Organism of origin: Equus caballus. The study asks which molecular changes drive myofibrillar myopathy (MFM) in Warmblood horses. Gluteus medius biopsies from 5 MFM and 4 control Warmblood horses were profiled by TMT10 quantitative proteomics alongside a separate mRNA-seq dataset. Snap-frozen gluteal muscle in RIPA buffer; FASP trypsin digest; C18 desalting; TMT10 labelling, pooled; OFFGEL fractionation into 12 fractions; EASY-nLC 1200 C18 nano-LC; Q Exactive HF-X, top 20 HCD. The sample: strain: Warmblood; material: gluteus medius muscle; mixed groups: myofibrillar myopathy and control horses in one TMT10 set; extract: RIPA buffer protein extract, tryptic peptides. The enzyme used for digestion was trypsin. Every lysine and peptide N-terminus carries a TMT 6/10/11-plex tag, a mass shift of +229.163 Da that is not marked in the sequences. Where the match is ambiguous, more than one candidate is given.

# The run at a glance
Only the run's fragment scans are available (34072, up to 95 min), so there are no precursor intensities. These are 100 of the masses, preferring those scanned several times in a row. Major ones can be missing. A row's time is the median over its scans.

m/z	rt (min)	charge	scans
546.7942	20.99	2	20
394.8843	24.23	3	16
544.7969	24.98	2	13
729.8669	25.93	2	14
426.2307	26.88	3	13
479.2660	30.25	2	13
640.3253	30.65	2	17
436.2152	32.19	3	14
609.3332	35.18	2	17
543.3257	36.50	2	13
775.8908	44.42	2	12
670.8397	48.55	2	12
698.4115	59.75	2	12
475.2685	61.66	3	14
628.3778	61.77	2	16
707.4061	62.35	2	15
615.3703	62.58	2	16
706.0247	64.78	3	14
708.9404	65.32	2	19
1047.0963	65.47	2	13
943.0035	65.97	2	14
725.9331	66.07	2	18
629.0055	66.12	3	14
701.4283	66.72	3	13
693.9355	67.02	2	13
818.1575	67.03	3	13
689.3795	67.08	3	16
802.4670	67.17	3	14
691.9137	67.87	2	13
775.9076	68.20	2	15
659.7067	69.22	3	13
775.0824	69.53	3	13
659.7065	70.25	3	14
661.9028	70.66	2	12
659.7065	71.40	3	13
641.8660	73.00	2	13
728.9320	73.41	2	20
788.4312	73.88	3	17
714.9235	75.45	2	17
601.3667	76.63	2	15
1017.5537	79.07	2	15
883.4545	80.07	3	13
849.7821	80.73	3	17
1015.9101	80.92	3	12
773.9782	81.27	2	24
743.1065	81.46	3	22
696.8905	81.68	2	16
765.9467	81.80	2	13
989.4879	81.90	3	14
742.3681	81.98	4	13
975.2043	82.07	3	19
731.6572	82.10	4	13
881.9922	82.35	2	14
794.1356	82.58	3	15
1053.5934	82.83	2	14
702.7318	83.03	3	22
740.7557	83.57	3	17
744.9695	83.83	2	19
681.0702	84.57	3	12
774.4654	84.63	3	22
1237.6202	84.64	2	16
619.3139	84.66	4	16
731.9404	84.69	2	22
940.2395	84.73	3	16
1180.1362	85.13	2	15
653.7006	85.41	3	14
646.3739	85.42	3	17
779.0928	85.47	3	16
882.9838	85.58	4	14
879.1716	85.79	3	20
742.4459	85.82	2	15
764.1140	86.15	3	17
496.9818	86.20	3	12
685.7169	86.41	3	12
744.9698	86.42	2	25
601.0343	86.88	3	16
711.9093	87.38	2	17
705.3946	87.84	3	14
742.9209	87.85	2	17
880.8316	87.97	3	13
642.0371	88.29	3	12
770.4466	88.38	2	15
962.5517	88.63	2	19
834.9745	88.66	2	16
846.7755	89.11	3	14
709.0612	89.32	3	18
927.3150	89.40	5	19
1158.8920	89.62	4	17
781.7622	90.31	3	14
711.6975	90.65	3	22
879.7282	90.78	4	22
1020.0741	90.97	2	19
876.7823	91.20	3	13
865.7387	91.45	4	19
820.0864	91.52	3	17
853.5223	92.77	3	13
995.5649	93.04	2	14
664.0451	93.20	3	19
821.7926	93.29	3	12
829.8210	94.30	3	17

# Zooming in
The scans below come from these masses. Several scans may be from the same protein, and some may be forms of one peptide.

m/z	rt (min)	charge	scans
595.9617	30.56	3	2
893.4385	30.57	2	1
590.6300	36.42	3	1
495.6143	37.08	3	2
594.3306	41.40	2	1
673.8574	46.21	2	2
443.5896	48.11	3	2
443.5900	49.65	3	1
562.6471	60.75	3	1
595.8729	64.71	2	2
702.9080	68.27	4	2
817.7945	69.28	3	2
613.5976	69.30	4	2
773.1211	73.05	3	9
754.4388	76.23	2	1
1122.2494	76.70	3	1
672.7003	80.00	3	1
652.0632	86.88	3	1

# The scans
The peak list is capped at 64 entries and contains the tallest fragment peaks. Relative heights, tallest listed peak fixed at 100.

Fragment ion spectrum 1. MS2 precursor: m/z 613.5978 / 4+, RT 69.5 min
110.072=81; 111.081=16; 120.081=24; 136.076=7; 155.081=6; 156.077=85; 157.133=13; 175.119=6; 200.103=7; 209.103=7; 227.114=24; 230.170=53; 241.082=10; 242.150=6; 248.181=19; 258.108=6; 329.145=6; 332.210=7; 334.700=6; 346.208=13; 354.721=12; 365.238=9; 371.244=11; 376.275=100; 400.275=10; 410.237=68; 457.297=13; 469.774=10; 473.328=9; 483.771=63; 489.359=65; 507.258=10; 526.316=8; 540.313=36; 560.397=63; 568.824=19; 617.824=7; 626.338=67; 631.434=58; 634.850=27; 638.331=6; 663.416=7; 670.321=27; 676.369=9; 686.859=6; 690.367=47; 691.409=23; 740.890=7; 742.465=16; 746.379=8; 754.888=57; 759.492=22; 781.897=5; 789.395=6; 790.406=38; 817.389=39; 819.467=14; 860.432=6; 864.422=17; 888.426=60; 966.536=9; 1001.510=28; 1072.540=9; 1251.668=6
Putative peptide: AVGPHQFLGDQEAIQAAIK (99%)
From: phosphoglycerate mutase (2,3-diphosphoglycerate-dependent) (K9KDK1)
Identified fragments:
110.072=81 Imm-H; 111.081=16 none; 120.081=24 Imm-F; 136.076=7 none; 155.081=6 int. GP; 156.077=85 none; 157.133=13 none; 175.119=6 none; 200.103=7 int. QA; 209.103=7 none; 227.114=24 none; 230.170=53 tag ion; 241.082=10 none; 242.150=6 int. IQ; 248.181=19 none; 258.108=6 int. QE; 329.145=6 int. QEA; 332.210=7 none; 334.700=6 none; 346.208=13 b5++; 354.721=12 none; 365.238=9 none; 371.244=11 none; 376.275=100 y1; 400.275=10 b2; 410.237=68 b6++; 457.297=13 b3; 469.774=10 none; 473.328=9 none; 483.771=63 b7++; 489.359=65 y2; 507.258=10 none; 526.316=8 none; 540.313=36 b8++; 560.397=63 y3; 568.824=19 b9++; 617.824=7 b10-NH3++; 626.338=67 b10++; 631.434=58 y4; 634.850=27 none; 638.331=6 none; 663.416=7 a5; 670.321=27 none; 676.369=9 none; 686.859=6 none; 690.367=47 b11++; 691.409=23 b5; 740.890=7 none; 742.465=16 y5-NH3; 746.379=8 b12-NH3++; 754.888=57 b12++; 759.492=22 y5; 781.897=5 b13-NH3++; 789.395=6 none; 790.406=38 b13++; 817.389=39 none; 819.467=14 b6; 860.432=6 none; 864.422=17 none; 888.426=60 none; 966.536=9 b7; 1001.510=28 none; 1072.540=9 none; 1251.668=6 b10

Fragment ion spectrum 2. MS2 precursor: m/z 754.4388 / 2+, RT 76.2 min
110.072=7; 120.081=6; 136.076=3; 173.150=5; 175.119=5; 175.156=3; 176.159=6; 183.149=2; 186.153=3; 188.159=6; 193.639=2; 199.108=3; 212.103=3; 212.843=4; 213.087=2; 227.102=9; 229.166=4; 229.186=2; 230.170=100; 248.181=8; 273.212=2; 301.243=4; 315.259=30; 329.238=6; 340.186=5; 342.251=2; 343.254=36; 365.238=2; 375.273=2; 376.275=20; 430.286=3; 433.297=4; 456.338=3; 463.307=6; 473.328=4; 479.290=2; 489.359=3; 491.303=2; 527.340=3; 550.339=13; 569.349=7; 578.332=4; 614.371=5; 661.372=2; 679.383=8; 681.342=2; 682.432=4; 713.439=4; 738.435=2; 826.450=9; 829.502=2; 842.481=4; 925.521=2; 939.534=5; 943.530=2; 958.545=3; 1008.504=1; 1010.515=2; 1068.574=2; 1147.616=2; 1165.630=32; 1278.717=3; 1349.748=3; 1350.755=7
Putative peptide: LPELFESSK (99%)
From: Immunoglobulin binding protein 1 (IGBP1, A0A3Q2H9H1)
Identified fragments:
110.072=7 none; 120.081=6 Imm-F; 136.076=3 none; 173.150=5 none; 175.119=5 none; 175.156=3 none; 176.159=6 none; 183.149=2 none; 186.153=3 none; 188.159=6 none; 193.639=2 none; 199.108=3 int. PE-CO; 212.103=3 none; 212.843=4 none; 213.087=2 none; 227.102=9 int. PE; 229.166=4 none; 229.186=2 none; 230.170=100 tag ion; 248.181=8 none; 273.212=2 none; 301.243=4 none; 315.259=30 a1; 329.238=6 none; 340.186=5 int. PEL; 342.251=2 none; 343.254=36 b1; 365.238=2 none; 375.273=2 none; 376.275=20 y1; 430.286=3 none; 433.297=4 none; 456.338=3 none; 463.307=6 y2; 473.328=4 none; 479.290=2 none; 489.359=3 none; 491.303=2 none; 527.340=3 none; 550.339=13 y3; 569.349=7 b3; 578.332=4 none; 614.371=5 none; 661.372=2 y4-H2O; 679.383=8 y4; 681.342=2 none; 682.432=4 b4; 713.439=4 none; 738.435=2 none; 826.450=9 y5; 829.502=2 b5; 842.481=4 none; 925.521=2 none; 939.534=5 y6; 943.530=2 none; 958.545=3 b6; 1008.504=1 none; 1010.515=2 none; 1068.574=2 y7; 1147.616=2 y8-H2O; 1165.630=32 y8; 1278.717=3 none; 1349.748=3 none; 1350.755=7 none

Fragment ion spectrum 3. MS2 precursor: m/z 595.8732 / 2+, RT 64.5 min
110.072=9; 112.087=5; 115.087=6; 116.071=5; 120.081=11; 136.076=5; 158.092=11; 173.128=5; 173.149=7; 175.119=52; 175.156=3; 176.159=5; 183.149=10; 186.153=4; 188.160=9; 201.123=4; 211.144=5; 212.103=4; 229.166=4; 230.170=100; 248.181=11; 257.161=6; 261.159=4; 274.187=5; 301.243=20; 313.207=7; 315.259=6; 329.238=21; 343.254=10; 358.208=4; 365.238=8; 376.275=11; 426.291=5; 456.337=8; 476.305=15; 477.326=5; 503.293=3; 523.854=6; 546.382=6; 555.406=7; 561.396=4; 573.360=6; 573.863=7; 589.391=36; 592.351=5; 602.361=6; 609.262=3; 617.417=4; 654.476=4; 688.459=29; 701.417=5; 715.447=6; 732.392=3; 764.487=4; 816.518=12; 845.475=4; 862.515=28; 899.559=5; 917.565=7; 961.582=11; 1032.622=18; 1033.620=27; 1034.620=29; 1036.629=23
Putative peptide: VFLVQTVR (99%)
From: Cystatin LXN-type domain-containing protein (A0A9L0SZA4)
Identified fragments:
110.072=9 none; 112.087=5 Imm-R-NH3; 115.087=6 none; 116.071=5 none; 120.081=11 Imm-F; 136.076=5 none; 158.092=11 y1-NH3; 173.128=5 none; 173.149=7 none; 175.119=52 y1; 175.156=3 none; 176.159=5 none; 183.149=10 none; 186.153=4 none; 188.160=9 none; 201.123=4 none; 211.144=5 none; 212.103=4 none; 229.166=4 none; 230.170=100 tag ion; 248.181=11 none; 257.161=6 y2-NH3; 261.159=4 none; 274.187=5 y2; 301.243=20 a1; 313.207=7 none; 315.259=6 none; 329.238=21 b1; 343.254=10 none; 358.208=4 y3-NH3; 365.238=8 none; 376.275=11 none; 426.291=5 none; 456.337=8 none; 476.305=15 b2; 477.326=5 none; 503.293=3 y4; 523.854=6 none; 546.382=6 none; 555.406=7 none; 561.396=4 a3; 573.360=6 none; 573.863=7 none; 589.391=36 b3; 592.351=5 none; 602.361=6 y5; 609.262=3 none; 617.417=4 none; 654.476=4 none; 688.459=29 b4; 701.417=5 none; 715.447=6 y6; 732.392=3 none; 764.487=4 none; 816.518=12 b5; 845.475=4 none; 862.515=28 y7; 899.559=5 b6-H2O; 917.565=7 b6; 961.582=11 none; 1032.622=18 none; 1033.620=27 none; 1034.620=29 none; 1036.629=23 none

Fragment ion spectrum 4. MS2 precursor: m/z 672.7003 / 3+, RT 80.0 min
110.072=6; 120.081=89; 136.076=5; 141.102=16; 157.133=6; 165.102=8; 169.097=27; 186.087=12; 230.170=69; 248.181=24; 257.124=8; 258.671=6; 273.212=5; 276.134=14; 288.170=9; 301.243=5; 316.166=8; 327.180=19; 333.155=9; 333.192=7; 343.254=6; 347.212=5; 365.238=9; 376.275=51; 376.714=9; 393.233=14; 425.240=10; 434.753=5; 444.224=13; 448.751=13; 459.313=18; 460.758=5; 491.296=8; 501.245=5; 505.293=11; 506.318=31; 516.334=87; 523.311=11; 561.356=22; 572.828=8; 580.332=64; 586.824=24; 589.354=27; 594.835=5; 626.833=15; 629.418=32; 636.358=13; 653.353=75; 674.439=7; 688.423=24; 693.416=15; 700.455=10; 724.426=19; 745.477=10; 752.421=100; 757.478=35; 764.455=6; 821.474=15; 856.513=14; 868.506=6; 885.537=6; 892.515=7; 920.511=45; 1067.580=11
Putative peptide: YLM[Oxidation]VPAFQGALGM[Oxidation]K (99%)
From: Immunoglobulin binding protein 1 (IGBP1, A0A3Q2H9H1)
Identified fragments:
110.072=6 none; 120.081=89 Imm-F; 136.076=5 Imm-Y; 141.102=16 int. PA-CO; 157.133=6 none; 165.102=8 none; 169.097=27 int. PA; 186.087=12 int. QG; 230.170=69 tag ion; 248.181=24 none; 257.124=8 int. QGA; 258.671=6 none; 273.212=5 none; 276.134=14 int. FQ; 288.170=9 none; 301.243=5 none; 316.166=8 int. PAF; 327.180=19 none; 333.155=9 int. FQG; 333.192=7 none; 343.254=6 none; 347.212=5 y4++; 365.238=9 a1; 376.275=51 y1; 376.714=9 none; 393.233=14 b1; 425.240=10 none; 434.753=5 none; 444.224=13 int. PAFQ; 448.751=13 none; 459.313=18 y2-CH4SO; 460.758=5 none; 491.296=8 none; 501.245=5 int. PAFQG; 505.293=11 none; 506.318=31 b2; 516.334=87 y3-CH4SO; 523.311=11 y2; 561.356=22 none; 572.828=8 none; 580.332=64 y3; 586.824=24 none; 589.354=27 b3-CH4SO; 594.835=5 none; 626.833=15 none; 629.418=32 y4-CH4SO; 636.358=13 none; 653.353=75 b3; 674.439=7 none; 688.423=24 b4-CH4SO; 693.416=15 y4; 700.455=10 y5-CH4SO; 724.426=19 a4; 745.477=10 none; 752.421=100 b4; 757.478=35 y6-CH4SO; 764.455=6 y5; 821.474=15 y6; 856.513=14 b6-CH4SO; 868.506=6 none; 885.537=6 y7-CH4SO; 892.515=7 a6; 920.511=45 b6; 1067.580=11 b7

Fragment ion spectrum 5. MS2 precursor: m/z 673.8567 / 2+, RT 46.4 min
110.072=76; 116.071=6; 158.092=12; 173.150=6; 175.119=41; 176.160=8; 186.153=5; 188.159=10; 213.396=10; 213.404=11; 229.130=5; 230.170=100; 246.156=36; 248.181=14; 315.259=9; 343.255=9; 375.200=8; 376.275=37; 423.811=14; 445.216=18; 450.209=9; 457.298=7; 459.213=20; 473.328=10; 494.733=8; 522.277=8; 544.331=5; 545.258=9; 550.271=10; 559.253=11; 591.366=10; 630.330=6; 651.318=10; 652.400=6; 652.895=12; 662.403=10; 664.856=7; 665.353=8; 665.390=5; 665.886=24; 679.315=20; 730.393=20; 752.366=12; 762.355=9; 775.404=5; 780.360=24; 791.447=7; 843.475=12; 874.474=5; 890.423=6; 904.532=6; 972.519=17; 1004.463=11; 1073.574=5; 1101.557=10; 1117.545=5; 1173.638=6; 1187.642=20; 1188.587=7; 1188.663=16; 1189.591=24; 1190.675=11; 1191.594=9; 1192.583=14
Putative peptide: LNSEGLEEAR (99%)
From: Phosphoglycerate mutase (BPGM, A0A3Q2H955)
Identified fragments:
110.072=76 none; 116.071=6 none; 158.092=12 y1-NH3; 173.150=6 none; 175.119=41 y1; 176.160=8 none; 186.153=5 none; 188.159=10 none; 213.396=10 none; 213.404=11 none; 229.130=5 y2-NH3; 230.170=100 tag ion; 246.156=36 y2; 248.181=14 none; 315.259=9 a1; 343.255=9 b1; 375.200=8 y3; 376.275=37 none; 423.811=14 none; 445.216=18 none; 450.209=9 none; 457.298=7 b2; 459.213=20 none; 473.328=10 none; 494.733=8 none; 522.277=8 none; 544.331=5 b3; 545.258=9 none; 550.271=10 none; 559.253=11 none; 591.366=10 none; 630.330=6 none; 651.318=10 none; 652.400=6 none; 652.895=12 none; 662.403=10 none; 664.856=7 precursor-H2O++; 665.353=8 precursor-NH3++; 665.390=5 none; 665.886=24 none; 679.315=20 none; 730.393=20 b5; 752.366=12 none; 762.355=9 none; 775.404=5 none; 780.360=24 none; 791.447=7 none; 843.475=12 b6; 874.474=5 none; 890.423=6 y8; 904.532=6 none; 972.519=17 b7; 1004.463=11 y9; 1073.574=5 a8; 1101.557=10 b8; 1117.545=5 none; 1173.638=6 none; 1187.642=20 none; 1188.587=7 none; 1188.663=16 none; 1189.591=24 none; 1190.675=11 none; 1191.594=9 none; 1192.583=14 none

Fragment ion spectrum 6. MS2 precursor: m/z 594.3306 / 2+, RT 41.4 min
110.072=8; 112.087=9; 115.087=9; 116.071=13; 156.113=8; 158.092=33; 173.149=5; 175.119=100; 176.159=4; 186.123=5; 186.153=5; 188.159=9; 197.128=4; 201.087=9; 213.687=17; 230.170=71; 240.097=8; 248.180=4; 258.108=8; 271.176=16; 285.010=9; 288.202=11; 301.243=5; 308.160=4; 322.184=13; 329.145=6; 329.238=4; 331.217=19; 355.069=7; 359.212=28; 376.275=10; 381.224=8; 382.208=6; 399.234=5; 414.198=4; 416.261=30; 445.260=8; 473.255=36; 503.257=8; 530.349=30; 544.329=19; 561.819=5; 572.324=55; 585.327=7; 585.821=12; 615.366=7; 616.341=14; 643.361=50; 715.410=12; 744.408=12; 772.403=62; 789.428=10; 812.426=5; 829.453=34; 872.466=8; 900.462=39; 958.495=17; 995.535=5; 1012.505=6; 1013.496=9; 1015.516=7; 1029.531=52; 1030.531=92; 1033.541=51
Putative peptide: ENVAEQLR (99%)
From: Prostaglandin reductase 2 (PTGR2, F6T1P0)
Identified fragments:
110.072=8 none; 112.087=9 Imm-R-NH3; 115.087=9 none; 116.071=13 none; 156.113=8 none; 158.092=33 y1-NH3; 173.149=5 none; 175.119=100 y1; 176.159=4 none; 186.123=5 none; 186.153=5 none; 188.159=9 none; 197.128=4 none; 201.087=9 int. AE; 213.687=17 none; 230.170=71 tag ion; 240.097=8 int. EQ-H2O; 248.180=4 none; 258.108=8 int. EQ; 271.176=16 y2-NH3; 285.010=9 none; 288.202=11 y2; 301.243=5 none; 308.160=4 none; 322.184=13 none; 329.145=6 int. AEQ; 329.238=4 none; 331.217=19 a1; 355.069=7 none; 359.212=28 b1; 376.275=10 none; 381.224=8 none; 382.208=6 none; 399.234=5 y3-NH3; 414.198=4 int. NVAE; 416.261=30 y3; 445.260=8 a2; 473.255=36 b2; 503.257=8 none; 530.349=30 none; 544.329=19 a3; 561.819=5 none; 572.324=55 b3; 585.327=7 precursor-H2O++; 585.821=12 precursor-NH3++; 615.366=7 a4; 616.341=14 y5; 643.361=50 b4; 715.410=12 y6; 744.408=12 a5; 772.403=62 b5; 789.428=10 none; 812.426=5 y7-NH3; 829.453=34 y7; 872.466=8 a6; 900.462=39 b6; 958.495=17 none; 995.535=5 b7-H2O; 1012.505=6 none; 1013.496=9 none; 1015.516=7 none; 1029.531=52 none; 1030.531=92 none; 1033.541=51 none

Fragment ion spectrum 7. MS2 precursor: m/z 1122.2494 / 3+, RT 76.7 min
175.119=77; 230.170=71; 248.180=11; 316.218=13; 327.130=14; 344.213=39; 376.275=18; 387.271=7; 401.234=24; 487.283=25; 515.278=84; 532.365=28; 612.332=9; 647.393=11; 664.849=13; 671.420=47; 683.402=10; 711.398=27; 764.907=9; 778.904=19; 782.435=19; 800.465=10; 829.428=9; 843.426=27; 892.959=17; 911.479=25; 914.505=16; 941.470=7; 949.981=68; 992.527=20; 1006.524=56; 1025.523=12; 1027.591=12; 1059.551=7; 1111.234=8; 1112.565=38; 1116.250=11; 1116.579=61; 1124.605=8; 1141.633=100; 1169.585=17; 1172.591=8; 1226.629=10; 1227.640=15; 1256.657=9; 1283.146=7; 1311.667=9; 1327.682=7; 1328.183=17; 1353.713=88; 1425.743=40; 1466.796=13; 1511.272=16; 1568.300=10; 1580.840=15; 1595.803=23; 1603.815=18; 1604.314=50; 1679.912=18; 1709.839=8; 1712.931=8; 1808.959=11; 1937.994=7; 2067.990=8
Putative peptide: NGNPVAENFRVEEVNLPDNINEGQVLVR (99%)
From: Prostaglandin reductase 2 (PTGR2, F6T1P0)
Identified fragments:
175.119=77 y1; 230.170=71 tag ion; 248.180=11 none; 316.218=13 a1; 327.130=14 int. PDN; 344.213=39 b1; 376.275=18 none; 387.271=7 y3; 401.234=24 b2; 487.283=25 a3; 515.278=84 b3; 532.365=28 none; 612.332=9 b4; 647.393=11 none; 664.849=13 b10++; 671.420=47 y6; 683.402=10 a5; 711.398=27 b5; 764.907=9 none; 778.904=19 b12++; 782.435=19 b6; 800.465=10 y7; 829.428=9 none; 843.426=27 b13++; 892.959=17 b14++; 911.479=25 b7; 914.505=16 y8; 941.470=7 b15-NH3++; 949.981=68 b15++; 992.527=20 none; 1006.524=56 b16++; 1025.523=12 b8; 1027.591=12 y9; 1059.551=7 none; 1111.234=8 none; 1112.565=38 b18++; 1116.250=11 precursor-H2O+++; 1116.579=61 precursor-NH3+++; 1124.605=8 y10-NH3; 1141.633=100 y10; 1169.585=17 b19++; 1172.591=8 b9; 1226.629=10 none; 1227.640=15 y21++; 1256.657=9 y11; 1283.146=7 b21++; 1311.667=9 b10-NH3; 1327.682=7 y23++; 1328.183=17 y23++ 13C; 1353.713=88 y12; 1425.743=40 y25++; 1466.796=13 y13; 1511.272=16 y27++; 1568.300=10 none; 1580.840=15 y14; 1595.803=23 none; 1603.815=18 none; 1604.314=50 none; 1679.912=18 y15; 1709.839=8 none; 1712.931=8 none; 1808.959=11 y16; 1937.994=7 y17; 2067.990=8 none

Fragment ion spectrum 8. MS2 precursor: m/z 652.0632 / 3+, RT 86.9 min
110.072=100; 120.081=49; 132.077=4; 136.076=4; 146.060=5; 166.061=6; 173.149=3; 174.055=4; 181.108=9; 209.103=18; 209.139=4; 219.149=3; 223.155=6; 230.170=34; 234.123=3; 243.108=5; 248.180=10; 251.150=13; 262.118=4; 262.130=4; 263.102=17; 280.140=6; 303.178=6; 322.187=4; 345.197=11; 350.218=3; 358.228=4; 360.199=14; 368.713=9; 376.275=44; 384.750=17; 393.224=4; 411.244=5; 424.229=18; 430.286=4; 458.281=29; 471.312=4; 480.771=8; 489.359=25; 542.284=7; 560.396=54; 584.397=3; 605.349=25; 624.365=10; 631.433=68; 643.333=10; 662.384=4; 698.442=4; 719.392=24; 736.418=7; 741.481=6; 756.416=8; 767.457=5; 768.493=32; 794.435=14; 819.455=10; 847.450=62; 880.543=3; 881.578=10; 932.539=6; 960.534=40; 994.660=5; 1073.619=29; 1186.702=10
Putative peptide: DIFNQLLIHAALK (99%)
From: Tetratricopeptide repeat protein 38 (TTC38, A0A9L0TIW2)
Identified fragments:
110.072=100 Imm-H; 120.081=49 Imm-F; 132.077=4 none; 136.076=4 none; 146.060=5 none; 166.061=6 none; 173.149=3 none; 174.055=4 none; 181.108=9 int. HA-CO; 209.103=18 int. HA; 209.139=4 none; 219.149=3 none; 223.155=6 int. IH-CO; 230.170=34 tag ion; 234.123=3 int. FN-CO; 243.108=5 int. NQ; 248.180=10 none; 251.150=13 int. IH; 262.118=4 int. FN; 262.130=4 none; 263.102=17 none; 280.140=6 int. HAA; 303.178=6 none; 322.187=4 int. IHA; 345.197=11 b1; 350.218=3 none; 358.228=4 none; 360.199=14 none; 368.713=9 none; 376.275=44 y1; 384.750=17 y5++; 393.224=4 int. IHAA; 411.244=5 none; 424.229=18 none; 430.286=4 a2; 458.281=29 b2; 471.312=4 none; 480.771=8 none; 489.359=25 y2; 542.284=7 none; 560.396=54 y3; 584.397=3 none; 605.349=25 b3; 624.365=10 none; 631.433=68 y4; 643.333=10 none; 662.384=4 b9++; 698.442=4 none; 719.392=24 b4; 736.418=7 none; 741.481=6 none; 756.416=8 none; 767.457=5 none; 768.493=32 y5; 794.435=14 none; 819.455=10 a5; 847.450=62 b5; 880.543=3 none; 881.578=10 y6; 932.539=6 a6; 960.534=40 b6; 994.660=5 y7; 1073.619=29 b7; 1186.702=10 b8

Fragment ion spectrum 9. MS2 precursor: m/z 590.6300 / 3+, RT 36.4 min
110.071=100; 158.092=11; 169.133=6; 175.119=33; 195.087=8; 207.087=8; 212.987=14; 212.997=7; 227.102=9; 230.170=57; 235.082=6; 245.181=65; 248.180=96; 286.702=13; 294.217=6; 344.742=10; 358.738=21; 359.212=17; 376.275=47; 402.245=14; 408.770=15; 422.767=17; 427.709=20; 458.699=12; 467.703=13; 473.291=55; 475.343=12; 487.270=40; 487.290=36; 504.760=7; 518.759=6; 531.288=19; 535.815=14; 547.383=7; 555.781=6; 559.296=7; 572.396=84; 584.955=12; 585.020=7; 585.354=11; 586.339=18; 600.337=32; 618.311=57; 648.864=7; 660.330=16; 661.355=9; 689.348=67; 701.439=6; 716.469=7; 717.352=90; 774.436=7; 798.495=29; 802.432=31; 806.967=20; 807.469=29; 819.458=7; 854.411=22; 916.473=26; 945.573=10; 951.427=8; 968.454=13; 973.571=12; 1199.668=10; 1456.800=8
Putative peptide: EQMALNHGEEQVR (99%)
From: phosphoglycerate mutase (2,3-diphosphoglycerate-dependent) (K9KDK1)
Identified fragments:
110.071=100 Imm-H; 158.092=11 y1-NH3; 169.133=6 none; 175.119=33 y1; 195.087=8 int. HG; 207.087=8 none; 212.987=14 none; 212.997=7 none; 227.102=9 none; 230.170=57 tag ion; 235.082=6 none; 245.181=65 none; 248.180=96 none; 286.702=13 none; 294.217=6 none; 344.742=10 none; 358.738=21 none; 359.212=17 b1; 376.275=47 none; 402.245=14 y3; 408.770=15 none; 422.767=17 none; 427.709=20 y7++; 458.699=12 none; 467.703=13 none; 473.291=55 none; 475.343=12 none; 487.270=40 b2; 487.290=36 none; 504.760=7 none; 518.759=6 b7-NH3++; 531.288=19 y4; 535.815=14 none; 547.383=7 none; 555.781=6 b8++; 559.296=7 none; 572.396=84 none; 584.955=12 precursor-NH3+++; 585.020=7 none; 585.354=11 none; 586.339=18 none; 600.337=32 none; 618.311=57 b3; 648.864=7 none; 660.330=16 y5; 661.355=9 a4; 689.348=67 b4; 701.439=6 none; 716.469=7 none; 717.352=90 y6; 774.436=7 a5; 798.495=29 none; 802.432=31 b5; 806.967=20 none; 807.469=29 none; 819.458=7 none; 854.411=22 y7; 916.473=26 b6; 945.573=10 none; 951.427=8 y8-NH3; 968.454=13 y8; 973.571=12 none; 1199.668=10 none; 1456.800=8 none
Looks chimeric with: KEQEPEPVK (3+), giving 376.275 y1, 475.343 y2, 572.396 y3, 701.439 y4, 716.469 b2, 798.495 y5, 973.571 b4, 1199.668 b6

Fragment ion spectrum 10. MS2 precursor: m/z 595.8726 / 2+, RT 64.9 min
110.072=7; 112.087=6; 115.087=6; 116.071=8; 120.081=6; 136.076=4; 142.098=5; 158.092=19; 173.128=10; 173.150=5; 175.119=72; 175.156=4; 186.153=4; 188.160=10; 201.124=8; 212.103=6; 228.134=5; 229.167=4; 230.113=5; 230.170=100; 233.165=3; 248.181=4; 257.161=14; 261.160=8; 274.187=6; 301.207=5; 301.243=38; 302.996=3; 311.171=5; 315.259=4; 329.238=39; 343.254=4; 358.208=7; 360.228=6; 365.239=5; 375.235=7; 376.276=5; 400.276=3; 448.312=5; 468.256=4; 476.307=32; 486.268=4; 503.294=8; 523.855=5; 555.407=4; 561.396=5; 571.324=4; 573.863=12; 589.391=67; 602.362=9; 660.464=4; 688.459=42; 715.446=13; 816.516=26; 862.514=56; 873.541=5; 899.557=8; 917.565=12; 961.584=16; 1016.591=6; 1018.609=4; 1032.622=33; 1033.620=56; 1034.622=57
Same precursor as scan 3 and at about the same time. Recurring here: scan 3's b5, b6, y1, y2, y4, y5, y6 and y7.
Putative peptide: VFLVQTVR (99%)
From: Cystatin LXN-type domain-containing protein (A0A9L0SZA4)
Identified fragments:
110.072=7 none; 112.087=6 Imm-R-NH3; 115.087=6 none; 116.071=8 none; 120.081=6 Imm-F; 136.076=4 none; 142.098=5 none; 158.092=19 y1-NH3; 173.128=10 int. TV-CO; 173.150=5 none; 175.119=72 y1; 175.156=4 none; 186.153=4 none; 188.160=10 none; 201.124=8 int. TV; 212.103=6 int. QT-H2O; 228.134=5 int. VQ; 229.167=4 none; 230.113=5 int. QT; 230.170=100 tag ion; 233.165=3 int. FL-CO; 248.181=4 none; 257.161=14 y2-NH3; 261.160=8 int. FL; 274.187=6 y2; 301.207=5 none; 301.243=38 a1; 302.996=3 none; 311.171=5 none; 315.259=4 none; 329.238=39 b1; 343.254=4 none; 358.208=7 y3-NH3; 360.228=6 int. FLV; 365.239=5 none; 375.235=7 y3; 376.276=5 none; 400.276=3 none; 448.312=5 a2; 468.256=4 none; 476.307=32 b2; 486.268=4 y4-NH3; 503.294=8 y4; 523.855=5 none; 555.407=4 none; 561.396=5 a3; 571.324=4 none; 573.863=12 none; 589.391=67 b3; 602.362=9 y5; 660.464=4 a4; 688.459=42 b4; 715.446=13 y6; 816.516=26 b5; 862.514=56 y7; 873.541=5 none; 899.557=8 b6-H2O; 917.565=12 b6; 961.584=16 none; 1016.591=6 none; 1018.609=4 none; 1032.622=33 none; 1033.620=56 none; 1034.622=57 none

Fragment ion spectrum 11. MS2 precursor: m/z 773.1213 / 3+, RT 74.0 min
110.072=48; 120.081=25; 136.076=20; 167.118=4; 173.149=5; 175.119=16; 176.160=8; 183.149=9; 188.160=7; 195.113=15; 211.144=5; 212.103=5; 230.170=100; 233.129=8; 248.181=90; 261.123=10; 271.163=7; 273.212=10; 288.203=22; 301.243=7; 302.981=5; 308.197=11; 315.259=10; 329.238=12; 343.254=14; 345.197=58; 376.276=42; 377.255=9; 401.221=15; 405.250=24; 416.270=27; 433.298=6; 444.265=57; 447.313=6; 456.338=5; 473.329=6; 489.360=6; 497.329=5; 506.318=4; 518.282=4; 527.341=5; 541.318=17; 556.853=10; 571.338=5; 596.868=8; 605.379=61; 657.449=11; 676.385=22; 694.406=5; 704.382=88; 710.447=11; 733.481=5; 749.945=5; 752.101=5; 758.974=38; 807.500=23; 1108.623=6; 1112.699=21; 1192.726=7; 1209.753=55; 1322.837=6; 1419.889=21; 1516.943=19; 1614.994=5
Putative peptide: DVPYPPPLPPAVEAIRK (99%)
From: Prostaglandin reductase 2 (PTGR2, F6T1P0)
Identified fragments:
110.072=48 none; 120.081=25 none; 136.076=20 Imm-Y; 167.118=4 int. PP-CO; 173.149=5 none; 175.119=16 none; 176.160=8 none; 183.149=9 int. PL-CO; 188.160=7 none; 195.113=15 int. PP; 211.144=5 int. PL; 212.103=5 none; 230.170=100 tag ion; 233.129=8 int. PY-CO; 248.181=90 none; 261.123=10 int. PY; 271.163=7 none; 273.212=10 none; 288.203=22 none; 301.243=7 none; 302.981=5 none; 308.197=11 int. PPL; 315.259=10 none; 329.238=12 none; 343.254=14 none; 345.197=58 b1; 376.276=42 y1; 377.255=9 none; 401.221=15 none; 405.250=24 int. PPPL; 416.270=27 a2; 433.298=6 none; 444.265=57 b2; 447.313=6 none; 456.338=5 none; 473.329=6 none; 489.360=6 none; 497.329=5 none; 506.318=4 none; 518.282=4 none; 527.341=5 none; 541.318=17 b3; 556.853=10 y8++; 571.338=5 none; 596.868=8 y9-NH3++; 605.379=61 y9++; 657.449=11 none; 676.385=22 a4; 694.406=5 none; 704.382=88 b4; 710.447=11 y11++; 733.481=5 none; 749.945=5 none; 752.101=5 none; 758.974=38 y12++; 807.500=23 y13++; 1108.623=6 b8; 1112.699=21 y8; 1192.726=7 y9-NH3; 1209.753=55 y9; 1322.837=6 y10; 1419.889=21 y11; 1516.943=19 y12; 1614.994=5 none

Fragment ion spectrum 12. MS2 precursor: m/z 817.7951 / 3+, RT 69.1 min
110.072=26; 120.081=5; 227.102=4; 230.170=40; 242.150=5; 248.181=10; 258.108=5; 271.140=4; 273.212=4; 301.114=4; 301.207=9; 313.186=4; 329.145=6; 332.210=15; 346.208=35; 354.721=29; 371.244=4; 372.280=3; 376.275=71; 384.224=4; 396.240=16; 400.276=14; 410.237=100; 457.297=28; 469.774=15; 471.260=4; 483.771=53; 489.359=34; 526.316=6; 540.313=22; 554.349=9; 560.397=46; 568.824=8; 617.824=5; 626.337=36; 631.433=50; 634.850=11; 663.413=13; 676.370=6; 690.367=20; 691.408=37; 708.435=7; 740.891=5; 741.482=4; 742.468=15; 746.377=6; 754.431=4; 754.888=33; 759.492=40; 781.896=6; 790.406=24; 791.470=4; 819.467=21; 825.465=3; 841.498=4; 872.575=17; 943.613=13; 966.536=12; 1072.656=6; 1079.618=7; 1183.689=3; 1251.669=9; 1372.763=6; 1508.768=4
Same neutral mass as scan 1, in a different charge state and at about the same time. Shared peaks include that scan's b11++, b12++, b13++, y1, y2, y3, y4 and y5.
Putative peptide: AVGPHQFLGDQEAIQAAIK (99%)
From: phosphoglycerate mutase (2,3-diphosphoglycerate-dependent) (K9KDK1)
Identified fragments:
110.072=26 Imm-H; 120.081=5 Imm-F; 227.102=4 none; 230.170=40 tag ion; 242.150=5 int. IQ; 248.181=10 none; 258.108=5 int. QE; 271.140=4 int. QAA; 273.212=4 a1; 301.114=4 int. GDQ; 301.207=9 b1; 313.186=4 int. AIQ; 329.145=6 int. QEA; 332.210=15 none; 346.208=35 b5++; 354.721=29 none; 371.244=4 none; 372.280=3 a2; 376.275=71 y1; 384.224=4 int. AIQA; 396.240=16 none; 400.276=14 b2; 410.237=100 b6++; 457.297=28 b3; 469.774=15 none; 471.260=4 none; 483.771=53 b7++; 489.359=34 y2; 526.316=6 none; 540.313=22 b8++; 554.349=9 b4; 560.397=46 y3; 568.824=8 b9++; 617.824=5 b10-NH3++; 626.337=36 b10++; 631.433=50 y4; 634.850=11 none; 663.413=13 a5; 676.370=6 none; 690.367=20 b11++; 691.408=37 b5; 708.435=7 none; 740.891=5 none; 741.482=4 none; 742.468=15 y5-NH3; 746.377=6 b12-NH3++; 754.431=4 none; 754.888=33 b12++; 759.492=40 y5; 781.896=6 b13-NH3++; 790.406=24 b13++; 791.470=4 a6; 819.467=21 b6; 825.465=3 none; 841.498=4 none; 872.575=17 y6; 943.613=13 y7; 966.536=12 b7; 1072.656=6 y8; 1079.618=7 b8; 1183.689=3 y9-NH3; 1251.669=9 b10; 1372.763=6 y11; 1508.768=4 b12

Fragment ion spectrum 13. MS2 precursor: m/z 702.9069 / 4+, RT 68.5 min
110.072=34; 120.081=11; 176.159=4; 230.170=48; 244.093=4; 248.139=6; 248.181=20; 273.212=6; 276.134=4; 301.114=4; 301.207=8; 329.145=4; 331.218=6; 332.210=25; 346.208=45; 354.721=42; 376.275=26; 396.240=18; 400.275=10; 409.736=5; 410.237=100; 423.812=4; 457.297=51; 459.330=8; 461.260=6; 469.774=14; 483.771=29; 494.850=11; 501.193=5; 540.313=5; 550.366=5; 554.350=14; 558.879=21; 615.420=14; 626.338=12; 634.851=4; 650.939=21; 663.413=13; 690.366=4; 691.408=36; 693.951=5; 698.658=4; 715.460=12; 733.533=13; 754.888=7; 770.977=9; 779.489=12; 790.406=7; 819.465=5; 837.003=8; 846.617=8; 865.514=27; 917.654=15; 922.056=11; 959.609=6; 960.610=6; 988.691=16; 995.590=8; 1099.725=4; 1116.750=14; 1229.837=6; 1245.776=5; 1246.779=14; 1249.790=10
Against scan 12, this peptide measures about 357.24 Da heavier. Shared peaks include that scan's b6++, b7++, b8++, b10++, b11++, b12++, b13++ and y1. Moved by the same mass: that scan's y5 to 1116.750 (y6 here), y6 to 1229.837 (y7 here).
Putative peptide: AVGPHQFLGDQEAIQAAIKK (99%)
From: phosphoglycerate mutase (2,3-diphosphoglycerate-dependent) (K9KDK1)
Identified fragments:
110.072=34 Imm-H; 120.081=11 Imm-F; 176.159=4 none; 230.170=48 tag ion; 244.093=4 int. DQ; 248.139=6 int. QF-CO; 248.181=20 none; 273.212=6 a1; 276.134=4 int. QF; 301.114=4 int. GDQ; 301.207=8 b1; 329.145=4 int. QEA; 331.218=6 none; 332.210=25 none; 346.208=45 b5++; 354.721=42 none; 376.275=26 y1; 396.240=18 none; 400.275=10 b2; 409.736=5 none; 410.237=100 b6++; 423.812=4 y3++; 457.297=51 b3; 459.330=8 y4++; 461.260=6 none; 469.774=14 none; 483.771=29 b7++; 494.850=11 y5++; 501.193=5 none; 540.313=5 b8++; 550.366=5 y6-NH3++; 554.350=14 b4; 558.879=21 y6++; 615.420=14 y7++; 626.338=12 b10++; 634.851=4 none; 650.939=21 y8++; 663.413=13 a5; 690.366=4 b11++; 691.408=36 b5; 693.951=5 none; 698.658=4 precursor-NH3++++; 715.460=12 y9++; 733.533=13 y2; 754.888=7 b12++; 770.977=9 y10-NH3++; 779.489=12 y10++; 790.406=7 b13++; 819.465=5 b6; 837.003=8 y11++; 846.617=8 y3; 865.514=27 y12++; 917.654=15 y4; 922.056=11 y13++; 959.609=6 none; 960.610=6 none; 988.691=16 y5; 995.590=8 y14++; 1099.725=4 y6-NH3; 1116.750=14 y6; 1229.837=6 y7; 1245.776=5 none; 1246.779=14 none; 1249.790=10 none

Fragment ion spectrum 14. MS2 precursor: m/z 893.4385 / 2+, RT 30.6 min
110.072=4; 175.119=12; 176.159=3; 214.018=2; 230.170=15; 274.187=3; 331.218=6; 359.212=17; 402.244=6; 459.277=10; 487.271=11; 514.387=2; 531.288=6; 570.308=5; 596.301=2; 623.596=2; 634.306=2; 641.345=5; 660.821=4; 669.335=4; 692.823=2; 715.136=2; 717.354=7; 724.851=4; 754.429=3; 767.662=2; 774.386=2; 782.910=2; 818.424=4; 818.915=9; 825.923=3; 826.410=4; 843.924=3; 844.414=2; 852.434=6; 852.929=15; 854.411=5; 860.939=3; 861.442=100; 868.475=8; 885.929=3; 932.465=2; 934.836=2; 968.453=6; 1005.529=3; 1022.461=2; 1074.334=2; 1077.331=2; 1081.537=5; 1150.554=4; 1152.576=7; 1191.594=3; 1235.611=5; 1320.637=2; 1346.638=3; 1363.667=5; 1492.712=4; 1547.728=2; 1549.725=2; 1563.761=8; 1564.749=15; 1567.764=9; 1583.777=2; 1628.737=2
Against scan 9, the neutral mass is about 15.99 Da heavier. Shared peaks include that scan's b1, b2, y1, y3, y4, y6, y7 and y8. Shifted by that mass: that scan's b3 to 634.306, b5 to 818.424, b6 to 932.465.
Putative peptide: EQM[Oxidation]ALNHGEEQVR (99%)
From: phosphoglycerate mutase (2,3-diphosphoglycerate-dependent) (K9KDK1)
Identified fragments:
110.072=4 Imm-H; 175.119=12 y1; 176.159=3 none; 214.018=2 none; 230.170=15 tag ion; 274.187=3 y2; 331.218=6 a1; 359.212=17 b1; 402.244=6 y3; 459.277=10 a2; 487.271=11 b2; 514.387=2 none; 531.288=6 y4; 570.308=5 b3-CH4SO; 596.301=2 none; 623.596=2 none; 634.306=2 b3; 641.345=5 b4-CH4SO; 660.821=4 none; 669.335=4 none; 692.823=2 b10++; 715.136=2 none; 717.354=7 y6; 724.851=4 none; 754.429=3 b5-CH4SO; 767.662=2 none; 774.386=2 none; 782.910=2 none; 818.424=4 b5; 818.915=9 none; 825.923=3 none; 826.410=4 none; 843.924=3 none; 844.414=2 none; 852.434=6 none; 852.929=15 none; 854.411=5 y7; 860.939=3 none; 861.442=100 precursor-CH4SO++; 868.475=8 b6-CH4SO; 885.929=3 none; 932.465=2 b6; 934.836=2 none; 968.453=6 y8; 1005.529=3 b7-CH4SO; 1022.461=2 none; 1074.334=2 none; 1077.331=2 none; 1081.537=5 y9; 1150.554=4 none; 1152.576=7 y10; 1191.594=3 b9-CH4SO; 1235.611=5 y11-CH4SO; 1320.637=2 b10-CH4SO; 1346.638=3 none; 1363.667=5 y12-CH4SO; 1492.712=4 none; 1547.728=2 none; 1549.725=2 none; 1563.761=8 none; 1564.749=15 none; 1567.764=9 none; 1583.777=2 none; 1628.737=2 none

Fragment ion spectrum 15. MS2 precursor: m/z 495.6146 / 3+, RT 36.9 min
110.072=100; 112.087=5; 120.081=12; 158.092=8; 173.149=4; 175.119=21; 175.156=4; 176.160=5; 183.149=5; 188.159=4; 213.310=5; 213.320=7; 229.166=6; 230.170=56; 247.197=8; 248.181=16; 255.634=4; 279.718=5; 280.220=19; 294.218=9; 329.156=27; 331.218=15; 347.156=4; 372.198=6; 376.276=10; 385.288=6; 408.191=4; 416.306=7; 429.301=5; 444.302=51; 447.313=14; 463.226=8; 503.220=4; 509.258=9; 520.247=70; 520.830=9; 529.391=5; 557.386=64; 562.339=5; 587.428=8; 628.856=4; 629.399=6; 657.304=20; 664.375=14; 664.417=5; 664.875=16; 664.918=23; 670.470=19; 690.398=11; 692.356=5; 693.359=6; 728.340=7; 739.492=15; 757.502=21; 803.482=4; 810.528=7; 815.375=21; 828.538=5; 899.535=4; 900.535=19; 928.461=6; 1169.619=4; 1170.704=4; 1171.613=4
Putative peptide: TILISAHGNSSR (99%)
From: phosphoglycerate mutase (2,3-diphosphoglycerate-dependent) (K9KDK1)
Identified fragments:
110.072=100 Imm-H; 112.087=5 Imm-R-NH3; 120.081=12 none; 158.092=8 y1-NH3; 173.149=4 none; 175.119=21 y1; 175.156=4 none; 176.160=5 none; 183.149=5 none; 188.159=4 none; 213.310=5 none; 213.320=7 none; 229.166=6 none; 230.170=56 tag ion; 247.197=8 none; 248.181=16 none; 255.634=4 none; 279.718=5 none; 280.220=19 none; 294.218=9 none; 329.156=27 y6++; 331.218=15 b1; 347.156=4 none; 372.198=6 none; 376.276=10 none; 385.288=6 none; 408.191=4 y8++; 416.306=7 a2; 429.301=5 none; 444.302=51 b2; 447.313=14 none; 463.226=8 y4; 503.220=4 y5-NH3; 509.258=9 none; 520.247=70 y5; 520.830=9 none; 529.391=5 a3; 557.386=64 b3; 562.339=5 none; 587.428=8 none; 628.856=4 none; 629.399=6 none; 657.304=20 y6; 664.375=14 none; 664.417=5 none; 664.875=16 none; 664.918=23 none; 670.470=19 b4; 690.398=11 none; 692.356=5 none; 693.359=6 none; 728.340=7 y7; 739.492=15 b5-H2O; 757.502=21 b5; 803.482=4 none; 810.528=7 b6-H2O; 815.375=21 y8; 828.538=5 b6; 899.535=4 none; 900.535=19 none; 928.461=6 y9; 1169.619=4 none; 1170.704=4 none; 1171.613=4 none
Looks chimeric with: KPIGADAK (3+), giving 376.276 y1, 447.313 y2, 562.339 y3, 690.398 y5, 803.482 y6, 900.535 y7

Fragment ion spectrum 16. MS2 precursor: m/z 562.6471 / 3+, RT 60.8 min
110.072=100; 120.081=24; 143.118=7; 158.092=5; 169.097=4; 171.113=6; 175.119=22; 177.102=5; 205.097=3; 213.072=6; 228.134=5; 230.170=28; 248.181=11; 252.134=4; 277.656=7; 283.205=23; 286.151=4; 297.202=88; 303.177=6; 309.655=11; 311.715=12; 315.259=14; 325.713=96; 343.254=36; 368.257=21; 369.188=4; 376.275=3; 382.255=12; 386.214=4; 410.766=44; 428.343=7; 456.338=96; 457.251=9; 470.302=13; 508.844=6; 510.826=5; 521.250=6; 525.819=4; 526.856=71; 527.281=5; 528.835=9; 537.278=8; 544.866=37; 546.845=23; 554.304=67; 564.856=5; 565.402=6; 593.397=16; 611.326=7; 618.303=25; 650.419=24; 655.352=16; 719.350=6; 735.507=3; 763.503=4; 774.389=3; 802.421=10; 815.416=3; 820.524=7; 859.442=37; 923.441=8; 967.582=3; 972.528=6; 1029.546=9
Putative peptide: ILHGLGFTPAM[Oxidation]QR (99%)
From: ATP-binding cassette sub-family F member 2 (ABCF2, A0A5F5PNE7)
Identified fragments:
110.072=100 Imm-H; 120.081=24 Imm-F; 143.118=7 int. GL-CO; 158.092=5 y1-NH3; 169.097=4 int. PA; 171.113=6 int. GL; 175.119=22 y1; 177.102=5 int. GF-CO; 205.097=3 int. GF; 213.072=6 none; 228.134=5 int. GLG; 230.170=28 tag ion; 248.181=11 none; 252.134=4 none; 277.656=7 y5-CH4SO++; 283.205=23 none; 286.151=4 y2-NH3; 297.202=88 b3++; 303.177=6 y2; 309.655=11 y5++; 311.715=12 none; 315.259=14 a1; 325.713=96 b4++; 343.254=36 b1; 368.257=21 none; 369.188=4 none; 376.275=3 none; 382.255=12 b5++; 386.214=4 y3-CH4SO; 410.766=44 b6++; 428.343=7 a2; 456.338=96 b2; 457.251=9 y4-CH4SO; 470.302=13 none; 508.844=6 none; 510.826=5 none; 521.250=6 y4; 525.819=4 b8-H2O++; 526.856=71 none; 527.281=5 none; 528.835=9 none; 537.278=8 none; 544.866=37 none; 546.845=23 none; 554.304=67 y5-CH4SO; 564.856=5 none; 565.402=6 a3; 593.397=16 b3; 611.326=7 none; 618.303=25 y5; 650.419=24 b4; 655.352=16 y6-CH4SO; 719.350=6 y6; 735.507=3 a5; 763.503=4 b5; 774.389=3 none; 802.421=10 y7-CH4SO; 815.416=3 none; 820.524=7 b6; 859.442=37 y8-CH4SO; 923.441=8 y8; 967.582=3 none; 972.528=6 y9-CH4SO; 1029.546=9 y10-CH4SO

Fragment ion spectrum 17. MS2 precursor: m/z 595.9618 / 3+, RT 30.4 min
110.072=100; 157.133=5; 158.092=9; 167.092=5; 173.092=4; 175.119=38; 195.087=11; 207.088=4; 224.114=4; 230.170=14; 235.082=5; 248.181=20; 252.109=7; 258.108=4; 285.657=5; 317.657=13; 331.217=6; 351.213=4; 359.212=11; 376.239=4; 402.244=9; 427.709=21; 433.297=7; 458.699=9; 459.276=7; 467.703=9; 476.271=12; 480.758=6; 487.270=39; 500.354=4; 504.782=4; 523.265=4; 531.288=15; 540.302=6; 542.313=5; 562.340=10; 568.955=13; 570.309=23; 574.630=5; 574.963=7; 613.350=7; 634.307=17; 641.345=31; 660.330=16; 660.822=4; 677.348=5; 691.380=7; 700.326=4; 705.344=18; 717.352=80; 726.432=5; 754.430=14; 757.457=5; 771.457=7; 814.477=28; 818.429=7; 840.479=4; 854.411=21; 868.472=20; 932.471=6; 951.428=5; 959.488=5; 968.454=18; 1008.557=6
Same neutral mass as scan 14, at another charge and at about the same time. Shared peaks include that scan's b5, b6, y1, y3, y4, y6, y7 and y8.
Putative peptide: EQM[Oxidation]ALNHGEEQVR (99%)
From: phosphoglycerate mutase (2,3-diphosphoglycerate-dependent) (K9KDK1)
Identified fragments:
110.072=100 Imm-H; 157.133=5 none; 158.092=9 y1-NH3; 167.092=5 int. HG-CO; 173.092=4 none; 175.119=38 y1; 195.087=11 int. HG; 207.088=4 none; 224.114=4 int. NH-CO; 230.170=14 tag ion; 235.082=5 none; 248.181=20 none; 252.109=7 int. NH; 258.108=4 int. EQ; 285.657=5 none; 317.657=13 none; 331.217=6 a1; 351.213=4 none; 359.212=11 b1; 376.239=4 none; 402.244=9 y3; 427.709=21 y7++; 433.297=7 none; 458.699=9 none; 459.276=7 a2; 467.703=9 none; 476.271=12 none; 480.758=6 none; 487.270=39 b2; 500.354=4 none; 504.782=4 none; 523.265=4 none; 531.288=15 y4; 540.302=6 none; 542.313=5 none; 562.340=10 none; 568.955=13 none; 570.309=23 b3-CH4SO; 574.630=5 precursor-CH4SO+++; 574.963=7 precursor-CH4SO+++ 13C; 613.350=7 none; 634.307=17 b3; 641.345=31 b4-CH4SO; 660.330=16 y5; 660.822=4 none; 677.348=5 a4; 691.380=7 none; 700.326=4 y6-NH3; 705.344=18 b4; 717.352=80 y6; 726.432=5 none; 754.430=14 b5-CH4SO; 757.457=5 none; 771.457=7 none; 814.477=28 none; 818.429=7 b5; 840.479=4 none; 854.411=21 y7; 868.472=20 b6-CH4SO; 932.471=6 b6; 951.428=5 y8-NH3; 959.488=5 none; 968.454=18 y8; 1008.557=6 none

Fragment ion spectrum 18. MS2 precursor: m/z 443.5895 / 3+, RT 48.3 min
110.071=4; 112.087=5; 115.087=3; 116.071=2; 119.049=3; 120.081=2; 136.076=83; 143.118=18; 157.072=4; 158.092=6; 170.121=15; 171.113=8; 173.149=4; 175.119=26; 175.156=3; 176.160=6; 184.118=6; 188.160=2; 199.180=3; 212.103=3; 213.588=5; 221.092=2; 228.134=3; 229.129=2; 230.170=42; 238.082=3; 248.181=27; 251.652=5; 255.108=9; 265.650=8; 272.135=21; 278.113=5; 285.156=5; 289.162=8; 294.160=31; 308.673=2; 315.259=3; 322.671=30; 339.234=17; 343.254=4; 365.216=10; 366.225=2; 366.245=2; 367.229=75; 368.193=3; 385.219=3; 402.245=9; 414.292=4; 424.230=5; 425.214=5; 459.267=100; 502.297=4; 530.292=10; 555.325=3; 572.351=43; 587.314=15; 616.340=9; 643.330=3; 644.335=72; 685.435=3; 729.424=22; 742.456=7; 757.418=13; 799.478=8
Putative peptide: HYGGLIGLNR (99%)
From: phosphoglycerate mutase (2,3-diphosphoglycerate-dependent) (K9KDK1)
Identified fragments:
110.071=4 Imm-H; 112.087=5 Imm-R-NH3; 115.087=3 none; 116.071=2 none; 119.049=3 none; 120.081=2 none; 136.076=83 Imm-Y; 143.118=18 int. GL-CO; 157.072=4 none; 158.092=6 y1-NH3; 170.121=15 none; 171.113=8 int. GL; 173.149=4 none; 175.119=26 y1; 175.156=3 none; 176.160=6 none; 184.118=6 b1++; 188.160=2 none; 199.180=3 none; 212.103=3 none; 213.588=5 none; 221.092=2 int. YG; 228.134=3 int. LN; 229.129=2 none; 230.170=42 tag ion; 238.082=3 none; 248.181=27 none; 251.652=5 none; 255.108=9 none; 265.650=8 b2++; 272.135=21 y2-NH3; 278.113=5 int. YGG; 285.156=5 b3-H2O++; 289.162=8 y2; 294.160=31 b3++; 308.673=2 none; 315.259=3 none; 322.671=30 b4++; 339.234=17 a1; 343.254=4 none; 365.216=10 none; 366.225=2 none; 366.245=2 none; 367.229=75 b1; 368.193=3 none; 385.219=3 y3-NH3; 402.245=9 y3; 414.292=4 none; 424.230=5 none; 425.214=5 none; 459.267=100 y4; 502.297=4 a2; 530.292=10 b2; 555.325=3 y5-NH3; 572.351=43 y5; 587.314=15 b3; 616.340=9 a4; 643.330=3 none; 644.335=72 b4; 685.435=3 y6; 729.424=22 a5; 742.456=7 y7; 757.418=13 b5; 799.478=8 y8

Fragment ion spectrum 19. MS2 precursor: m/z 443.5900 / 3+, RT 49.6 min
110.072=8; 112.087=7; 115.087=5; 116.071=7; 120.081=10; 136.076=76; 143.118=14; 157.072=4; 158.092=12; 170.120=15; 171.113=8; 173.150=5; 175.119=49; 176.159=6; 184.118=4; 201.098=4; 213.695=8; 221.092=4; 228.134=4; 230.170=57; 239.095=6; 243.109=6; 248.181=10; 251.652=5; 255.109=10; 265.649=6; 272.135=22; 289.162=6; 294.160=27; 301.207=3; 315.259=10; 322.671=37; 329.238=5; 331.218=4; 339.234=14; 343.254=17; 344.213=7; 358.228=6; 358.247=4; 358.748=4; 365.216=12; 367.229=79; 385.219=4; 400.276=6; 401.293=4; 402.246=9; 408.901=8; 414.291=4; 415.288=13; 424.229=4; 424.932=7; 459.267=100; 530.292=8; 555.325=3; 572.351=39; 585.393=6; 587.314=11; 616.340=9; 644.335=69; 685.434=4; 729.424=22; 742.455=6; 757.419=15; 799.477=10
Same precursor as scan 18. Shared peaks include that scan's y1, y2, y3, y4, y5, y6, y7 and y8.
Putative peptide: HYGGLIGLNR (99%)
From: phosphoglycerate mutase (2,3-diphosphoglycerate-dependent) (K9KDK1)
Identified fragments:
110.072=8 Imm-H; 112.087=7 Imm-R-NH3; 115.087=5 none; 116.071=7 none; 120.081=10 none; 136.076=76 Imm-Y; 143.118=14 int. GL-CO; 157.072=4 none; 158.092=12 y1-NH3; 170.120=15 none; 171.113=8 int. GL; 173.150=5 none; 175.119=49 y1; 176.159=6 none; 184.118=4 b1++; 201.098=4 none; 213.695=8 none; 221.092=4 int. YG; 228.134=4 int. LN; 230.170=57 tag ion; 239.095=6 none; 243.109=6 none; 248.181=10 none; 251.652=5 none; 255.109=10 none; 265.649=6 b2++; 272.135=22 y2-NH3; 289.162=6 y2; 294.160=27 b3++; 301.207=3 none; 315.259=10 none; 322.671=37 b4++; 329.238=5 none; 331.218=4 none; 339.234=14 a1; 343.254=17 none; 344.213=7 none; 358.228=6 none; 358.247=4 none; 358.748=4 none; 365.216=12 none; 367.229=79 b1; 385.219=4 y3-NH3; 400.276=6 none; 401.293=4 none; 402.246=9 y3; 408.901=8 none; 414.291=4 none; 415.288=13 none; 424.229=4 none; 424.932=7 none; 459.267=100 y4; 530.292=8 b2; 555.325=3 y5-NH3; 572.351=39 y5; 585.393=6 none; 587.314=11 b3; 616.340=9 a4; 644.335=69 b4; 685.434=4 y6; 729.424=22 a5; 742.455=6 y7; 757.419=15 b5; 799.477=10 y8

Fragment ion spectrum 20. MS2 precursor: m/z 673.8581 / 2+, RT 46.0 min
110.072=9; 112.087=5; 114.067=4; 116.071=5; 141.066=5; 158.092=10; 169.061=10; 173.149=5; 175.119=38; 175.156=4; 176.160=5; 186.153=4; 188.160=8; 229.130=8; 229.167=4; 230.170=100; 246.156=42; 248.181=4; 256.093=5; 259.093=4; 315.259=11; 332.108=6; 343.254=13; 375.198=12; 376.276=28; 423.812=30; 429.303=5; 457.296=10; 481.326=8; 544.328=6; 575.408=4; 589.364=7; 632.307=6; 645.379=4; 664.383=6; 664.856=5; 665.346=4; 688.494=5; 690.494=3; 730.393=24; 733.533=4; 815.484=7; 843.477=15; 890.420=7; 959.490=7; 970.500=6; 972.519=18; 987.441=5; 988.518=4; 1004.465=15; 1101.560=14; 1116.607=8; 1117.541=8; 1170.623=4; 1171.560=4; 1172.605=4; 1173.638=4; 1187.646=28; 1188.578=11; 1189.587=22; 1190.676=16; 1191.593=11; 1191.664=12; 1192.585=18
Same precursor as scan 5 and at about the same time. The peaks in common include scan 5's b6, b7, b8, y1, y2, y3, y8 and y9.
Putative peptide: LNSEGLEEAR (99%)
From: Phosphoglycerate mutase (BPGM, A0A3Q2H955)
Identified fragments:
110.072=9 none; 112.087=5 Imm-R-NH3; 114.067=4 none; 116.071=5 none; 141.066=5 none; 158.092=10 y1-NH3; 169.061=10 none; 173.149=5 none; 175.119=38 y1; 175.156=4 none; 176.160=5 none; 186.153=4 none; 188.160=8 none; 229.130=8 y2-NH3; 229.167=4 none; 230.170=100 tag ion; 246.156=42 y2; 248.181=4 none; 256.093=5 none; 259.093=4 none; 315.259=11 a1; 332.108=6 none; 343.254=13 b1; 375.198=12 y3; 376.276=28 none; 423.812=30 none; 429.303=5 a2; 457.296=10 b2; 481.326=8 none; 544.328=6 b3; 575.408=4 none; 589.364=7 none; 632.307=6 none; 645.379=4 none; 664.383=6 none; 664.856=5 precursor-H2O++; 665.346=4 precursor-NH3++; 688.494=5 none; 690.494=3 none; 730.393=24 b5; 733.533=4 none; 815.484=7 a6; 843.477=15 b6; 890.420=7 y8; 959.490=7 none; 970.500=6 none; 972.519=18 b7; 987.441=5 y9-NH3; 988.518=4 none; 1004.465=15 y9; 1101.560=14 b8; 1116.607=8 none; 1117.541=8 none; 1170.623=4 none; 1171.560=4 none; 1172.605=4 b9; 1173.638=4 none; 1187.646=28 none; 1188.578=11 none; 1189.587=22 none; 1190.676=16 none; 1191.593=11 none; 1191.664=12 none; 1192.585=18 none

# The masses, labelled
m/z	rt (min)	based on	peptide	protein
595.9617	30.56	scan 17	EQM[Oxidation]ALNHGEEQVR	phosphoglycerate mutase (2,3-diphosphoglycerate-dependent) (K9KDK1)
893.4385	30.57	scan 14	EQM[Oxidation]ALNHGEEQVR	phosphoglycerate mutase (2,3-diphosphoglycerate-dependent) (K9KDK1)
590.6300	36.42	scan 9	EQMALNHGEEQVR	phosphoglycerate mutase (2,3-diphosphoglycerate-dependent) (K9KDK1)
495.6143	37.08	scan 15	TILISAHGNSSR	phosphoglycerate mutase (2,3-diphosphoglycerate-dependent) (K9KDK1)
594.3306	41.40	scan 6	ENVAEQLR	PTGR2
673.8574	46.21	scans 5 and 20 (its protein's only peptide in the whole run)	LNSEGLEEAR	BPGM (rests on one peptide)
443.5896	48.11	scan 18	HYGGLIGLNR	phosphoglycerate mutase (2,3-diphosphoglycerate-dependent) (K9KDK1)
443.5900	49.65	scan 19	HYGGLIGLNR	phosphoglycerate mutase (2,3-diphosphoglycerate-dependent) (K9KDK1)
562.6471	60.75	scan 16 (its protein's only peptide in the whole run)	ILHGLGFTPAM[Oxidation]QR	ABCF2 (rests on one peptide)
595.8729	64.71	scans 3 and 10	VFLVQTVR	Cystatin LXN-type domain-containing protein (A0A9L0SZA4)
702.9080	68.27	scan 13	AVGPHQFLGDQEAIQAAIKK	phosphoglycerate mutase (2,3-diphosphoglycerate-dependent) (K9KDK1)
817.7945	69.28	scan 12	AVGPHQFLGDQEAIQAAIK	phosphoglycerate mutase (2,3-diphosphoglycerate-dependent) (K9KDK1)
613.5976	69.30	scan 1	AVGPHQFLGDQEAIQAAIK	phosphoglycerate mutase (2,3-diphosphoglycerate-dependent) (K9KDK1)
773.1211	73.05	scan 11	DVPYPPPLPPAVEAIRK	PTGR2
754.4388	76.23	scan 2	LPELFESSK	IGBP1
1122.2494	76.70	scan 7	NGNPVAENFRVEEVNLPDNINEGQVLVR	PTGR2
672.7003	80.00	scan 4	YLM[Oxidation]VPAFQGALGM[Oxidation]K	IGBP1
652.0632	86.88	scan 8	DIFNQLLIHAALK	TTC38

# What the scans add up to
- Scans 1, 9, 12, 13, 14, 15, 17, 18 and 19: 5 peptides of phosphoglycerate mutase (2,3-diphosphoglycerate-dependent) (K9KDK1). These scans cover residues 16-38, 107-118 and 153-172 of its 184 residues.
- Scans 2 and 4: 2 peptides of Immunoglobulin binding protein 1 (IGBP1, A0A3Q2H9H1). These scans cover residues 73-81 and 139-152 of its 422 residues.
- Scans 6, 7 and 11: 3 peptides of Prostaglandin reductase 2 (PTGR2, F6T1P0). These scans cover residues 15-42, 211-218 and 262-278 of its 351 residues.